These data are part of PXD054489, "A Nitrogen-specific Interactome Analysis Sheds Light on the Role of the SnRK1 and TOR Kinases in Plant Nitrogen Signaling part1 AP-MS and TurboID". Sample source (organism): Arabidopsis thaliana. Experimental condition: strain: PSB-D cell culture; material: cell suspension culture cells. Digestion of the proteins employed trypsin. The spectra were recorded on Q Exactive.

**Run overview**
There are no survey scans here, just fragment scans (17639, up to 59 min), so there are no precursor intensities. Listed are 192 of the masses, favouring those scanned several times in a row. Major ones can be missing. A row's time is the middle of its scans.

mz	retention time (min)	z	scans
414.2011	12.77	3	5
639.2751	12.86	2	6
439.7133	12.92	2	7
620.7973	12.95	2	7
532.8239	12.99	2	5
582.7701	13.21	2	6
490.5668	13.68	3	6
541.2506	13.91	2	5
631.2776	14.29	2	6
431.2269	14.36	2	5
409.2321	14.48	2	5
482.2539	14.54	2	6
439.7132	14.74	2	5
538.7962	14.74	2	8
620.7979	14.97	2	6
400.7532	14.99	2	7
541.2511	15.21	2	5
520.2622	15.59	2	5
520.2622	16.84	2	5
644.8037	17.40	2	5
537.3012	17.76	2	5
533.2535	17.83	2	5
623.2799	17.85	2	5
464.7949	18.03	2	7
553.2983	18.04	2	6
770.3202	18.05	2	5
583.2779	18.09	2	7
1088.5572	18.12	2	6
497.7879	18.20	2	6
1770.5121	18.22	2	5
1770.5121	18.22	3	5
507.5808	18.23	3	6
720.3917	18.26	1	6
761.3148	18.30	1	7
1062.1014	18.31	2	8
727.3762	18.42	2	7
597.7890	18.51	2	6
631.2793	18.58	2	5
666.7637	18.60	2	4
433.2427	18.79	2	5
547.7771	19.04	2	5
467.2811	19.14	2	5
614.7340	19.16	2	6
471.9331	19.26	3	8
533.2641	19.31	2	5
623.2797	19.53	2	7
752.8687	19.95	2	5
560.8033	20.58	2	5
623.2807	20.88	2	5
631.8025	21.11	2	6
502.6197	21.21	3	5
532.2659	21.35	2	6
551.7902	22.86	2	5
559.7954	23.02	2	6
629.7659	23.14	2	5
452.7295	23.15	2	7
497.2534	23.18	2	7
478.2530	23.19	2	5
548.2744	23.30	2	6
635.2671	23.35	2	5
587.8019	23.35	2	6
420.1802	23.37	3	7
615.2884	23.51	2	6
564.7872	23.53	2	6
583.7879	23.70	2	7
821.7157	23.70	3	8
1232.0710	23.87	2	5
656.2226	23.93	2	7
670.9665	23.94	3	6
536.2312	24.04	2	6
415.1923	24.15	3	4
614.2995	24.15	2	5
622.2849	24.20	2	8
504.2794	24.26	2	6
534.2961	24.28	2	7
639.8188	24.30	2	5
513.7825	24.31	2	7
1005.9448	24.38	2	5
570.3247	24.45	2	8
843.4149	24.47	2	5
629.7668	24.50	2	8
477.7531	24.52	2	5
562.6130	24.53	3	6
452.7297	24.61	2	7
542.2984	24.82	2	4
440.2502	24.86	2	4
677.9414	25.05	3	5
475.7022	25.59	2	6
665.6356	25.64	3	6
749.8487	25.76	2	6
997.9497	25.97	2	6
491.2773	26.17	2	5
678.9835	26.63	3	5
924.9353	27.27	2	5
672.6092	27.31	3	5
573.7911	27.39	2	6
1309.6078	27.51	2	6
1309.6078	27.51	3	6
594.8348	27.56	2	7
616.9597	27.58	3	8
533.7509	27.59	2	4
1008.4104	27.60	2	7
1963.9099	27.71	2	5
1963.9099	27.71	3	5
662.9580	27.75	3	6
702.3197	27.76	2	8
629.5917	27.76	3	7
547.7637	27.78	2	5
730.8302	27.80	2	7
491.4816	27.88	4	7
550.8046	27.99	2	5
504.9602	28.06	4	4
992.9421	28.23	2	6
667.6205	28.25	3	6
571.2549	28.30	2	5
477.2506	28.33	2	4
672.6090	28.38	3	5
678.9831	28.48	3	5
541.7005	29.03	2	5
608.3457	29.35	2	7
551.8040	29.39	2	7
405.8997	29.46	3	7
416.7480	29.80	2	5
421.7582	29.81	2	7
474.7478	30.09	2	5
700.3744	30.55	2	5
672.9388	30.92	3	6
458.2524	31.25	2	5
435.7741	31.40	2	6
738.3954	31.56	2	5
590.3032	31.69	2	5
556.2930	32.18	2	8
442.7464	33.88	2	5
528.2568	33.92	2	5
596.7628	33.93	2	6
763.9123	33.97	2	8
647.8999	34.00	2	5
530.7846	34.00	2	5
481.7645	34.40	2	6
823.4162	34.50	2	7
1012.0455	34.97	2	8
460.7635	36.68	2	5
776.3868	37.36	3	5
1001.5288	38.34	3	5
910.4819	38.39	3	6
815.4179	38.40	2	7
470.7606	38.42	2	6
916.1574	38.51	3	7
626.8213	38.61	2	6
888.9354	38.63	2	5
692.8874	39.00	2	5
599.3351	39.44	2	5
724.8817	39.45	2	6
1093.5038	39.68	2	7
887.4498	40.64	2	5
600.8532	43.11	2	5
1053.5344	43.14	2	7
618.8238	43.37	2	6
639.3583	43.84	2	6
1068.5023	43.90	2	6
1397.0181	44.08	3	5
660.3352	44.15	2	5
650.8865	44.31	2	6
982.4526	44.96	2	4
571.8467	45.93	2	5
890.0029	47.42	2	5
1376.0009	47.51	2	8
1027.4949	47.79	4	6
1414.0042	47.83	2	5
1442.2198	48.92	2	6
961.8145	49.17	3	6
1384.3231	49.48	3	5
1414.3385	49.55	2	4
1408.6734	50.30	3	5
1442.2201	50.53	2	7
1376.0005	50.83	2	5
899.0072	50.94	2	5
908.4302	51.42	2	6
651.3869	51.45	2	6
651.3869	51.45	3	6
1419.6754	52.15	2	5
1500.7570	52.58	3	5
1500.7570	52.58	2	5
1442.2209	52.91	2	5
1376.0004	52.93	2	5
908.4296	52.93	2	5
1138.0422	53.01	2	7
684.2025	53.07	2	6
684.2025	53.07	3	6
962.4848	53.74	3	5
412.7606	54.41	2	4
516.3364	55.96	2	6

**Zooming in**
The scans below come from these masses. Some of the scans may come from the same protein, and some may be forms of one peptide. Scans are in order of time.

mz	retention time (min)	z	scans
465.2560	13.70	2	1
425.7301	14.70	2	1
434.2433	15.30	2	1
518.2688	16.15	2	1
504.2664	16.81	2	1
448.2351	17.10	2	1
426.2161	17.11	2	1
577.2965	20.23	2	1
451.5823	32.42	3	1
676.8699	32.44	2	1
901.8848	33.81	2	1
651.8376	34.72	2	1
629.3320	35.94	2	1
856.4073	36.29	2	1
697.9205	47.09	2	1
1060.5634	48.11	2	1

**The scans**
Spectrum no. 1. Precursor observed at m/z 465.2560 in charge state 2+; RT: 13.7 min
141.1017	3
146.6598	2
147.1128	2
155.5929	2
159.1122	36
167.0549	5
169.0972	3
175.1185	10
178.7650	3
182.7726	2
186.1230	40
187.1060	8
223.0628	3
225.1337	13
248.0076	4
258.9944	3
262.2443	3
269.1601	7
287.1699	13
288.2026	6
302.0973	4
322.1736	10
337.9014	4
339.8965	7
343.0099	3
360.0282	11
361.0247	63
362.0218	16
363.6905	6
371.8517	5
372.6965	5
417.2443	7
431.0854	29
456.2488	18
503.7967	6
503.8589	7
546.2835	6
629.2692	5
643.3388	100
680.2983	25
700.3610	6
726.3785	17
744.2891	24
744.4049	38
Call: GKTPEEIR
Est. probability: 99%
Next best: none close
Fragment ions:
- 169.0972: b2-NH3
- 175.1185: y1
- 186.1230: b2
- 269.1601: b3-H2O
- 287.1699: b3
- 288.2026: y2
- 322.1736: y5(2+)
- 363.6905: y6-H2O(2+)
- 372.6965: y6(2+)
- 417.2443: y3
- 456.2488: precursor-H2O(2+)
- 546.2835: y4
- 643.3388: y5
- 726.3785: y6-H2O

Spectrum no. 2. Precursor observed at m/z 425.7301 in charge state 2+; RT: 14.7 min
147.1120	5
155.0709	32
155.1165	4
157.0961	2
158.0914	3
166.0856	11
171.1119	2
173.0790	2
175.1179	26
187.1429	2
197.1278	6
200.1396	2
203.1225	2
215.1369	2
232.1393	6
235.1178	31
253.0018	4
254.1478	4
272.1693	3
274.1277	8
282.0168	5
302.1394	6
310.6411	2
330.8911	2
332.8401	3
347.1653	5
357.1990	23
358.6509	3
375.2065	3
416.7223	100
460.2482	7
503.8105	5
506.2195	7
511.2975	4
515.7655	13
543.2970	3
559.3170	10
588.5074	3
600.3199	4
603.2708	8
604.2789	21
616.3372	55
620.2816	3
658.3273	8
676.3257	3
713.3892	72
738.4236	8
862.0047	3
Call: HPGVIGDR
Est. probability: 99%
Next best: none close
Fragment ions:
- 157.0961: internal-GV
- 158.0914: y1-NH3
- 171.1119: internal-IG
- 175.1179: y1
- 235.1178: b2
- 254.1478: internal-PGV
- 274.1277: b3-H2O
- 347.1653: y3
- 357.1990: y7(2+)
- 416.7223: precursor-H2O(2+)
- 460.2482: y4
- 543.2970: b6-H2O
- 559.3170: y5
- 616.3372: y6
- 658.3273: b7-H2O
- 713.3892: y7

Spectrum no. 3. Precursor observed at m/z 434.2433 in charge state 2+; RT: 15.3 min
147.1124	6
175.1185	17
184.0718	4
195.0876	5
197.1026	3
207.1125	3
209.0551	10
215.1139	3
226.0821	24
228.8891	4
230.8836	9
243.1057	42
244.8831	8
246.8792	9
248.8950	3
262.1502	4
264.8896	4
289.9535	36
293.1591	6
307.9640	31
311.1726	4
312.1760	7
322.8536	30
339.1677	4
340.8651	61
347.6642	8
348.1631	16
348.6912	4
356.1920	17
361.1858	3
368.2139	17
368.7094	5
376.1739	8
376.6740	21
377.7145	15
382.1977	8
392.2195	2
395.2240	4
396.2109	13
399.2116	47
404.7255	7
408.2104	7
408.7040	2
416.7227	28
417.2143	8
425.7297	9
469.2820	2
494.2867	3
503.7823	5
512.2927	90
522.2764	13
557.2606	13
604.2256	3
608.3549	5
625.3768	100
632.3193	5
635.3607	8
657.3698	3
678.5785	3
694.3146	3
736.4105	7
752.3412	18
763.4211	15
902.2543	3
Call: NQLLSHR
Est. probability: 99%
Next best: none close
Fragment ions:
- 175.1185: y1
- 215.1139: a2
- 226.0821: b2-NH3
- 243.1057: b2
- 312.1760: y2
- 339.1677: b3-NH3
- 356.1920: b3
- 368.2139: y6-H2O(2+)
- 368.7094: y6-NH3(2+)
- 399.2116: y3
- 425.7297: precursor-NH3(2+)
- 469.2820: b4
- 494.2867: y4-H2O
- 512.2927: y4
- 608.3549: y5-NH3
- 625.3768: y5
- 736.4105: y6-NH3

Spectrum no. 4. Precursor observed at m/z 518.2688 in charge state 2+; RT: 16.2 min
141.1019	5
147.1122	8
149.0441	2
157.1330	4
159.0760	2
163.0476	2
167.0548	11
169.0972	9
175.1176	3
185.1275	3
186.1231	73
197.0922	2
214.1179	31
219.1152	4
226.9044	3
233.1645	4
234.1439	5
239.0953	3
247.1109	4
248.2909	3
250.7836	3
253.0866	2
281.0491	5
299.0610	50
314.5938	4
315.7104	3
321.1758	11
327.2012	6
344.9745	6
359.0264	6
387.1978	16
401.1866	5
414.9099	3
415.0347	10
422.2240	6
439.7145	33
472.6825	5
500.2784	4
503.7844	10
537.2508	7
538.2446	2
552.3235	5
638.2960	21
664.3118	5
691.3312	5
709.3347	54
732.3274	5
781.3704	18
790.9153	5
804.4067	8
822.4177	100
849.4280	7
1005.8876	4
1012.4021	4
Call: NVIATDTSSK
Est. probability: 99%
Next best: none close
Fragment ions:
- 147.1122: y1
- 157.1330: internal-IA-CO
- 185.1275: internal-IA
- 186.1231: a2
- 197.0922: b2-NH3
- 214.1179: b2
- 234.1439: y2
- 321.1758: y3
- 327.2012: b3
- 422.2240: y4
- 537.2508: y5
- 638.2960: y6
- 709.3347: y7
- 804.4067: y8-H2O
- 822.4177: y8

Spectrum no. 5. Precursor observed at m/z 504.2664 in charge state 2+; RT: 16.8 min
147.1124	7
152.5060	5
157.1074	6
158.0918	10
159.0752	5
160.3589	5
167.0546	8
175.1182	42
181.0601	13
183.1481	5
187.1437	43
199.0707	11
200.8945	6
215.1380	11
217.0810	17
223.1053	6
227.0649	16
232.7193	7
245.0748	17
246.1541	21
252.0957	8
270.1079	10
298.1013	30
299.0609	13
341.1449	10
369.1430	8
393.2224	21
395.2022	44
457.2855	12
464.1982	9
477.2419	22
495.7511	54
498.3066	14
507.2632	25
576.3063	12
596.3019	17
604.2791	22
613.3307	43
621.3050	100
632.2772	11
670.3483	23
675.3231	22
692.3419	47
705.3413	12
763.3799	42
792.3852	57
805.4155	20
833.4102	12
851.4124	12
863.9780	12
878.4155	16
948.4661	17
Call: RLVEDGYR
Est. probability: 98%
Next best: none close
Fragment ions:
- 157.1074: y1-H2O
- 158.0918: y1-NH3
- 175.1182: y1
- 395.2022: y3
- 495.7511: precursor-NH3(2+)
- 498.3066: b4
- 596.3019: b5-NH3
- 613.3307: b5
- 670.3483: b6
- 805.4155: a7
- 833.4102: b7
- 851.4124: y7
Looks chimeric with: EDAANNFAR (2+, m/z 504.23): b2 245.0748, y2 246.1541, y3 393.2224, y4 507.2632, y5 621.3050, y6 692.3419, y7 763.3799

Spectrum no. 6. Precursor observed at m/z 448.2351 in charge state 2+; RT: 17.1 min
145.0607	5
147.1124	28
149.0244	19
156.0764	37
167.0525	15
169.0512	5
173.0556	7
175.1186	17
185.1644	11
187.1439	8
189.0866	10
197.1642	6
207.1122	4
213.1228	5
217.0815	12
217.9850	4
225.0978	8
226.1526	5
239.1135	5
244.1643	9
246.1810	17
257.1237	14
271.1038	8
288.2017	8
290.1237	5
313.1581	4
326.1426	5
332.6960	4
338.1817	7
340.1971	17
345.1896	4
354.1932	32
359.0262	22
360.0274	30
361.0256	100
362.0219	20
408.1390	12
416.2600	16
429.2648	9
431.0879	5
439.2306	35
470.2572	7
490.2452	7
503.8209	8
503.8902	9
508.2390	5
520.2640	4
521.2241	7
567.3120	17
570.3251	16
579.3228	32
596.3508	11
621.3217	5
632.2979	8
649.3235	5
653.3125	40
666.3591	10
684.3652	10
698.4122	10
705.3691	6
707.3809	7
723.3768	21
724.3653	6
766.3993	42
Call: STHSLLTH
Est. probability: 85%
Next best: none close
Fragment ions:
- 156.0764: y1
- 189.0866: b2
- 239.1135: y2-H2O
- 257.1237: y2
- 326.1426: b3
- 345.1896: y6-H2O(2+)
- 354.1932: y6(2+)
- 439.2306: precursor-H2O(2+)
- 570.3251: y5
- 707.3809: y6

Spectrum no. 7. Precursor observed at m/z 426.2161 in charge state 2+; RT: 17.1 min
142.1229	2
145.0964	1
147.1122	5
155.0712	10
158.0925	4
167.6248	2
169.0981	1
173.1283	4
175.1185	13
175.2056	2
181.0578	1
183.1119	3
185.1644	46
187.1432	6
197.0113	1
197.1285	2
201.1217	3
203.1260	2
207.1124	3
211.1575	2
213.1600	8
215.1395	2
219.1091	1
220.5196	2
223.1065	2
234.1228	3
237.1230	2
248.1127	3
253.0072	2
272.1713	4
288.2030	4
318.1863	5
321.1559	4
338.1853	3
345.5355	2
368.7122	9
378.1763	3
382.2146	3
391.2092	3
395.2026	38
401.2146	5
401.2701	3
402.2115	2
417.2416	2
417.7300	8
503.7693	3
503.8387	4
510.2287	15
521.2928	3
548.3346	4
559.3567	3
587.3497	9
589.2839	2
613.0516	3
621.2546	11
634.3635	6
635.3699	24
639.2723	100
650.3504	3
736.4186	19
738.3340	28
Call: LVEDGYR
Est. probability: 99%
Next best: none close
Fragment ions:
- 158.0925: y1-NH3
- 175.1185: y1
- 185.1644: a2
- 213.1600: b2
- 321.1559: y2-NH3
- 338.1853: y2
- 378.1763: y3-NH3
- 395.2026: y3
- 510.2287: y4
- 639.2723: y5
- 738.3340: y6

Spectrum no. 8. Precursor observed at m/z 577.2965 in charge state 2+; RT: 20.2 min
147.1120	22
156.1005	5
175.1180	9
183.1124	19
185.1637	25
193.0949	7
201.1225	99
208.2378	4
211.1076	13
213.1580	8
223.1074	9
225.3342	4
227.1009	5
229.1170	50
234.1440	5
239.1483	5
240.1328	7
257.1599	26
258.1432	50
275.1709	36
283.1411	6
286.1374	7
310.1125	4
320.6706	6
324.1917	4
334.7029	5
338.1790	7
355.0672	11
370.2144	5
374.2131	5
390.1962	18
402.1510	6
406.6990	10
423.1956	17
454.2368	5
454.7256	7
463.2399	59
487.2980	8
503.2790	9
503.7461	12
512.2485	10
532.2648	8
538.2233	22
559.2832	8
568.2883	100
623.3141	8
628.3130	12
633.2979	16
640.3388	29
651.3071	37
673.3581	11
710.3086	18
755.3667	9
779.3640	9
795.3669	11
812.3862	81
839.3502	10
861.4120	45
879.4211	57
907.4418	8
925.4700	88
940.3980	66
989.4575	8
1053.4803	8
Call: EVLGDHIDQK
Est. probability: 99%
Next best: none close
Fragment ions:
- 147.1120: y1
- 185.1637: internal-VL-CO
- 201.1225: a2
- 211.1076: b2-H2O
- 213.1580: internal-VL
- 229.1170: b2
- 257.1599: y2-H2O
- 258.1432: y2-NH3
- 275.1709: y2
- 286.1374: internal-LGD
- 310.1125: internal-GDH
- 320.6706: y5(2+)
- 324.1917: b3-H2O
- 390.1962: y3
- 406.6990: y7(2+)
- 423.1956: internal-LGDH
- 454.2368: y8-H2O(2+)
- 454.7256: y8-NH3(2+)
- 463.2399: y8(2+)
- 503.2790: y4
- 568.2883: precursor-H2O(2+)
- 623.3141: y5-NH3
- 633.2979: b6-H2O
- 640.3388: y5
- 651.3071: b6
- 755.3667: y6
- 795.3669: y7-NH3
- 812.3862: y7
- 861.4120: b8-H2O
- 879.4211: b8
- 925.4700: y8
- 989.4575: b9-H2O

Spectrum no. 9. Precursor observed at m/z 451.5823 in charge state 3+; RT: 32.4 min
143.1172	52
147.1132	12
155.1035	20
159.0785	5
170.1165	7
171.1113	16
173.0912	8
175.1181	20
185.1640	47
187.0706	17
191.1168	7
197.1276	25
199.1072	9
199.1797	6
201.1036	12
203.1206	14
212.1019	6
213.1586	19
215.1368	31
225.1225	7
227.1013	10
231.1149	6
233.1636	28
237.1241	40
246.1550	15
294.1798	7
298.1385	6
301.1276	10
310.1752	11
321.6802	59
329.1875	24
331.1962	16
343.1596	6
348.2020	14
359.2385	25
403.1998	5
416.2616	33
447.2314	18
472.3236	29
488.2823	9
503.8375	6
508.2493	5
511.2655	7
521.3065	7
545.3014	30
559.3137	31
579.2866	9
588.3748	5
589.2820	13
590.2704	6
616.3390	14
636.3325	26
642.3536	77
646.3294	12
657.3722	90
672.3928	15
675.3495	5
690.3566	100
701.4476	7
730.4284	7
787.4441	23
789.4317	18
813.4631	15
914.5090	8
Call: GLGPNTGVPLHYK
Est. probability: 99%
Next best: none close
Fragment ions:
- 143.1172: a2
- 147.1132: y1
- 171.1113: b2
- 310.1752: y2
- 329.1875: y5(2+)
- 348.2020: internal-PLH
- 447.2314: y3
- 511.2655: internal-PLHY
- 579.2866: b7-H2O
- 657.3722: y5
- 813.4631: y7
- 914.5090: y8

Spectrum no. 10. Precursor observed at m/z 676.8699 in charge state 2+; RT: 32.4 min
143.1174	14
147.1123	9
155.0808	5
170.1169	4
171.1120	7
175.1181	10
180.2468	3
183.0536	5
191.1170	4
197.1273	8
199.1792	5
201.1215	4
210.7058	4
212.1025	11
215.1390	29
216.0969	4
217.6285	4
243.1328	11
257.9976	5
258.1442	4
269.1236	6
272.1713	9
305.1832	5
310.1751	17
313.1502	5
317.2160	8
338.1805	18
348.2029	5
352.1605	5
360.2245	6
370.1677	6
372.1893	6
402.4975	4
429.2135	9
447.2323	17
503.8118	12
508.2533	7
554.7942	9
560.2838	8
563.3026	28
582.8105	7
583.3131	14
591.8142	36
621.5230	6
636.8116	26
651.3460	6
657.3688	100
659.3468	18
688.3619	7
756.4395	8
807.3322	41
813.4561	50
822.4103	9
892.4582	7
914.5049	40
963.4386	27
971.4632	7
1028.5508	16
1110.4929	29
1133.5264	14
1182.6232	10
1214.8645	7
The same neutral mass as scan 9, in a different charge state and at about the same time. The peaks in common include scan 9's b2, y1, y2, y3, y5, y7 and y8.
Call: GLGPNTGVPLHYK
Est. probability: 99%
Next best: none close
Fragment ions:
- 143.1174: a2
- 147.1123: y1
- 155.0808: internal-GP
- 171.1120: b2
- 197.1273: internal-VP
- 212.1025: internal-PN
- 216.0969: internal-NT
- 258.1442: internal-TGV
- 269.1236: internal-GPN
- 310.1751: y2
- 313.1502: internal-PNT
- 348.2029: internal-PLH
- 370.1677: internal-GPNT
- 447.2323: y3
- 554.7942: y10-NH3(2+)
- 563.3026: y10(2+)
- 582.8105: y11-H2O(2+)
- 591.8142: y11(2+)
- 657.3688: y5
- 756.4395: y6
- 813.4561: y7
- 914.5049: y8
- 1028.5508: y9
- 1182.6232: y11

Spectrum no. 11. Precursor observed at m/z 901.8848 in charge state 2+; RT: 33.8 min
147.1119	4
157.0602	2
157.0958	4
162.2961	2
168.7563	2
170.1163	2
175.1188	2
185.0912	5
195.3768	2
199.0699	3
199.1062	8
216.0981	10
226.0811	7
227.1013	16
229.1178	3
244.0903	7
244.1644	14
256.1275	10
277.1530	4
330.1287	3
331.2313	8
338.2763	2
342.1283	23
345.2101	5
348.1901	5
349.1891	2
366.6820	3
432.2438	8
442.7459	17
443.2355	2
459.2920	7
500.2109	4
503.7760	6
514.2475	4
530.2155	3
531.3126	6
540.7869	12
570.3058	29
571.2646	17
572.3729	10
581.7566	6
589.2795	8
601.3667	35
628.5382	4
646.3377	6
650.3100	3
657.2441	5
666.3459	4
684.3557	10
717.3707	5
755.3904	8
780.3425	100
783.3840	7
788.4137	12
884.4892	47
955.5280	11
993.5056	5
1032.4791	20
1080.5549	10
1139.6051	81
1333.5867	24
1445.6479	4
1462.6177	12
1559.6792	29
Call: NEPEDWEDAADVSTPK
Est. probability: 99%
Next best: none close
Fragment ions:
- 147.1119: y1
- 216.0981: a2
- 226.0811: b2-H2O
- 244.0903: b2
- 244.1644: y2
- 342.1283: internal-PED
- 345.2101: y3
- 432.2438: y4
- 531.3126: y5
- 646.3377: y6
- 657.2441: internal-PEDWE
- 717.3707: y7
- 780.3425: y14(2+)
- 788.4137: y8
- 1032.4791: y10
- 1333.5867: y12
- 1462.6177: y13
- 1559.6792: y14

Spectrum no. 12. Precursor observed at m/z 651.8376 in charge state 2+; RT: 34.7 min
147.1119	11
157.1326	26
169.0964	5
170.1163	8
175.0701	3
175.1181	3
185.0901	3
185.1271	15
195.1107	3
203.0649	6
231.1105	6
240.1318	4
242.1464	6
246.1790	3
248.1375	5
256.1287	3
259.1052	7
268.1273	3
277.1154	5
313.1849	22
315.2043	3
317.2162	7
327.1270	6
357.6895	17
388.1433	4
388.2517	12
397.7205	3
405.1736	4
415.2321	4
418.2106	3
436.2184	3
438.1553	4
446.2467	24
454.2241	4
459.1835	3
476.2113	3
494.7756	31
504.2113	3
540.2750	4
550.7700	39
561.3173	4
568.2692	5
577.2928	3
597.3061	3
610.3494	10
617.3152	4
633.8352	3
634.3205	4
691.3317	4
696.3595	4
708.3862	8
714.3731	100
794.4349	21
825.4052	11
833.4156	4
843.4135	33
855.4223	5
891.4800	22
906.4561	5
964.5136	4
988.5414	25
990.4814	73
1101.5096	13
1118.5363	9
Call: ALQFEPNDAGIK
Est. probability: 99%
Next best: none close
Fragment ions:
- 147.1119: y1
- 157.1326: a2
- 185.1271: b2
- 242.1464: internal-LQ
- 259.1052: internal-FE-H2O
- 277.1154: internal-FE
- 313.1849: b3
- 317.2162: y3
- 327.1270: internal-PND
- 357.6895: y7(2+)
- 388.2517: y4
- 405.1736: internal-QFE
- 550.7700: y10-H2O(2+)
- 568.2692: internal-PNDAGI
- 617.3152: y6
- 696.3595: y7-H2O
- 714.3731: y7
- 825.4052: y8-H2O
- 843.4135: y8
- 990.4814: y9
- 1101.5096: y10-NH3
- 1118.5363: y10

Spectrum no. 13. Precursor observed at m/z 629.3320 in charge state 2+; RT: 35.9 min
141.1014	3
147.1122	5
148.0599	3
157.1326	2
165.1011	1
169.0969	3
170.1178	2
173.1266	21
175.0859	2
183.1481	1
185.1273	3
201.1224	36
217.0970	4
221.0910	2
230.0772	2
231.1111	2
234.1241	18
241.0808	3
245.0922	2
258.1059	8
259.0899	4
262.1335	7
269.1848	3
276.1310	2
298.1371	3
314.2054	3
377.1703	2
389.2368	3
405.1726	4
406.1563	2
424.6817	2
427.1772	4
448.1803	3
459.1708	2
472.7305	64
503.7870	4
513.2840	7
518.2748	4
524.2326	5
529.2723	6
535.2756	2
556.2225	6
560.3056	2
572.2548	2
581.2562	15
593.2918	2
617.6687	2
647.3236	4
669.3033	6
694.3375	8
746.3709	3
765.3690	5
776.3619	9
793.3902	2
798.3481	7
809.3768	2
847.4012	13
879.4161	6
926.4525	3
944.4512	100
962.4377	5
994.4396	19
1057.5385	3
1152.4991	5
Call: SLIPAEEELEK
Est. probability: 99%
Next best: none close
Fragment ions:
- 141.1014: internal-PA-CO
- 147.1122: y1
- 169.0969: internal-PA
- 173.1266: a2
- 201.1224: b2
- 241.0808: internal-EE-H2O
- 259.0899: internal-EE
- 298.1371: internal-PAE
- 314.2054: b3
- 389.2368: y3
- 427.1772: internal-PAEE
- 459.1708: internal-AEEE
- 472.7305: y8(2+)
- 518.2748: y4
- 529.2723: y9(2+)
- 556.2225: internal-PAEEE
- 647.3236: y5
- 669.3033: internal-PAEEEL
- 776.3619: y6
- 847.4012: y7
- 926.4525: y8-H2O
- 944.4512: y8
- 1057.5385: y9
Looks chimeric with: NFDNALGFDDK (2+, m/z 628.28): y4 524.2326, y5 581.2562, y6 694.3375, y7 765.3690, y8 879.4161, y9 994.4396

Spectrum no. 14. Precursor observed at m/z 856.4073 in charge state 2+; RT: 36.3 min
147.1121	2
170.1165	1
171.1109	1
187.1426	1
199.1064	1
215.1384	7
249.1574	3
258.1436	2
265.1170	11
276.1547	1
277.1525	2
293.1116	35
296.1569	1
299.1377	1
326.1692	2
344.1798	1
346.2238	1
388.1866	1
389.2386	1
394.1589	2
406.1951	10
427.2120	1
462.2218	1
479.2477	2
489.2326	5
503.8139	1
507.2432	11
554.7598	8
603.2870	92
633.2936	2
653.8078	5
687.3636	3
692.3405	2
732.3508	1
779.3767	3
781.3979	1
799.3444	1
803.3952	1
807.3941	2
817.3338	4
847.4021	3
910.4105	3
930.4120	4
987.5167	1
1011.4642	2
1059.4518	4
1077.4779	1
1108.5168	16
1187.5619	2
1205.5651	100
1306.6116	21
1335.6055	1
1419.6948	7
Call: YEITPPTMSSSEIEK
Est. probability: 99%
Next best: none close
Fragment ions:
- 147.1121: y1
- 171.1109: internal-TP-CO
- 187.1426: internal-IT-CO
- 199.1064: internal-TP
- 215.1384: internal-IT
- 258.1436: y2-H2O
- 265.1170: a2
- 276.1547: y2
- 293.1116: b2
- 296.1569: internal-TPP
- 326.1692: internal-EIT-H2O
- 344.1798: internal-EIT
- 388.1866: b3-H2O
- 389.2386: y3
- 406.1951: b3
- 479.2477: a4
- 489.2326: b4-H2O
- 507.2432: b4
- 554.7598: y10(2+)
- 603.2870: y11(2+)
- 653.8078: y12(2+)
- 692.3405: y6
- 779.3767: y7
- 847.4021: precursor-H2O(2+)
- 910.4105: y8
- 1011.4642: y9
- 1108.5168: y10
- 1187.5619: y11-H2O
- 1205.5651: y11
- 1306.6116: y12
- 1419.6948: y13

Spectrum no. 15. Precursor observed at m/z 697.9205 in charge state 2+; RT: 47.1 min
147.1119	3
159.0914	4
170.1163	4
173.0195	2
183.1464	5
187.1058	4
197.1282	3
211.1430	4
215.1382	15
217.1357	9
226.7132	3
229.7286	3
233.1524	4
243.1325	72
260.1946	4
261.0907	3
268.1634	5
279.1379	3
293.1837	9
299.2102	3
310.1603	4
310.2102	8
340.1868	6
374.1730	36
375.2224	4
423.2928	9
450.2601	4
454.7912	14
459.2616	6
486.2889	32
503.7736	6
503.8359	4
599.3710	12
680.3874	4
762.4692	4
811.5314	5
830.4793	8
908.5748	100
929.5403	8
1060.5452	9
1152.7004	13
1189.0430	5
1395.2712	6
Call: IEMLPIVLPELK
Est. probability: 99%
Next best: none close
Fragment ions:
- 147.1119: y1
- 183.1464: internal-LP-CO
- 211.1430: internal-LP
- 215.1382: a2
- 243.1325: b2
- 260.1946: y2
- 261.0907: internal-EM
- 310.2102: internal-PIV
- 340.1868: internal-LPE
- 374.1730: b3
- 423.2928: internal-LPIV
- 454.7912: y8(2+)
- 486.2889: y4
- 599.3710: y5
- 811.5314: y7
- 908.5748: y8
- 1152.7004: y10

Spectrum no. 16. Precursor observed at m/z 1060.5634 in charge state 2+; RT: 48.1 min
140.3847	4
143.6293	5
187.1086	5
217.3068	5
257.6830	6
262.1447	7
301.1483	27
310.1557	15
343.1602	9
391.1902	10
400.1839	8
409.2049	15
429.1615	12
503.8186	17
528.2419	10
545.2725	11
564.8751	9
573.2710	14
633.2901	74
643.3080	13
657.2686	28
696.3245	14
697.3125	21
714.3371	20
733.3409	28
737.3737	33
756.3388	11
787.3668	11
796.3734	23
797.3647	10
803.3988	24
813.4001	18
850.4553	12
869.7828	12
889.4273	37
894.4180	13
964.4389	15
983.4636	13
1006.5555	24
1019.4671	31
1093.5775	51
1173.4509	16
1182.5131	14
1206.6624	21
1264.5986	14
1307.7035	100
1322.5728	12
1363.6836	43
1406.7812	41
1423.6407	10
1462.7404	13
Call: SVNIDNAVTLSGVISQIFDK
Est. probability: 99%
Next best: none close
Fragment ions:
- 187.1086: b2
- 262.1447: y2
- 301.1483: b3
- 343.1602: internal-NID
- 391.1902: y3-H2O
- 409.2049: y3
- 643.3080: b6
- 696.3245: b7-H2O
- 697.3125: b7-NH3
- 714.3371: b7
- 737.3737: y6
- 796.3734: b8-NH3
- 813.4001: b8
- 850.4553: y7
- 1006.5555: y9
- 1093.5775: y10
- 1206.6624: y11
- 1307.7035: y12
- 1406.7812: y13

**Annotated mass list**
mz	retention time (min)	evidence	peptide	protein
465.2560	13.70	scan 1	GKTPEEIR	SKP1A (or a close relative)
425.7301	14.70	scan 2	HPGVIGDR	PAT1H1
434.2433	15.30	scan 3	NQLLSHR	YMF19
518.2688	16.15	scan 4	NVIATDTSSK	hypothetical protein (A0A178VRY6)
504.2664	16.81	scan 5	RLVEDGYR	hypothetical protein (A0A178VRY6)
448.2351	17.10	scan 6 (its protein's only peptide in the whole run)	STHSLLTH	MTHSC70-2 (A0A178UPX1) (rests on one peptide)
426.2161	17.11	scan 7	LVEDGYR	hypothetical protein (A0A178VRY6)
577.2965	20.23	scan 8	EVLGDHIDQK	ALATS
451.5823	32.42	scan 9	GLGPNTGVPLHYK	CYP40
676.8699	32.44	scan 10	GLGPNTGVPLHYK	CYP40
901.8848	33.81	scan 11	NEPEDWEDAADVSTPK	EIF4G
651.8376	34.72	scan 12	ALQFEPNDAGIK	CYP40
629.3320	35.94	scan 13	SLIPAEEELEK	URT1
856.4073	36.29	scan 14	YEITPPTMSSSEIEK	hypothetical protein (A0A178VRY6)
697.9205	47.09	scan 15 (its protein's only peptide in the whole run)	IEMLPIVLPELK	At2g39910 (rests on one peptide)
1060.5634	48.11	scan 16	SVNIDNAVTLSGVISQIFDK	EIF4G

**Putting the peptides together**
- Scans 4, 5, 7 and 14: 4 peptides of hypothetical protein (At2g41380, A0A178VRY6). These scans cover residues 57-66, 79-93 and 168-175 of its 269 residues.
- Scans 9, 10 and 12: 2 peptides of Peptidyl-prolyl cis-trans isomerase CYP40 (CYP40, Q9C566). These scans cover residues 45-57 and 324-335 of its 361 residues.
- Scans 11 and 16: 2 peptides of Eukaryotic translation initiation factor 4G (EIF4G, Q76E23). These scans cover residues 876-891 and 1120-1139 of its 1727 residues.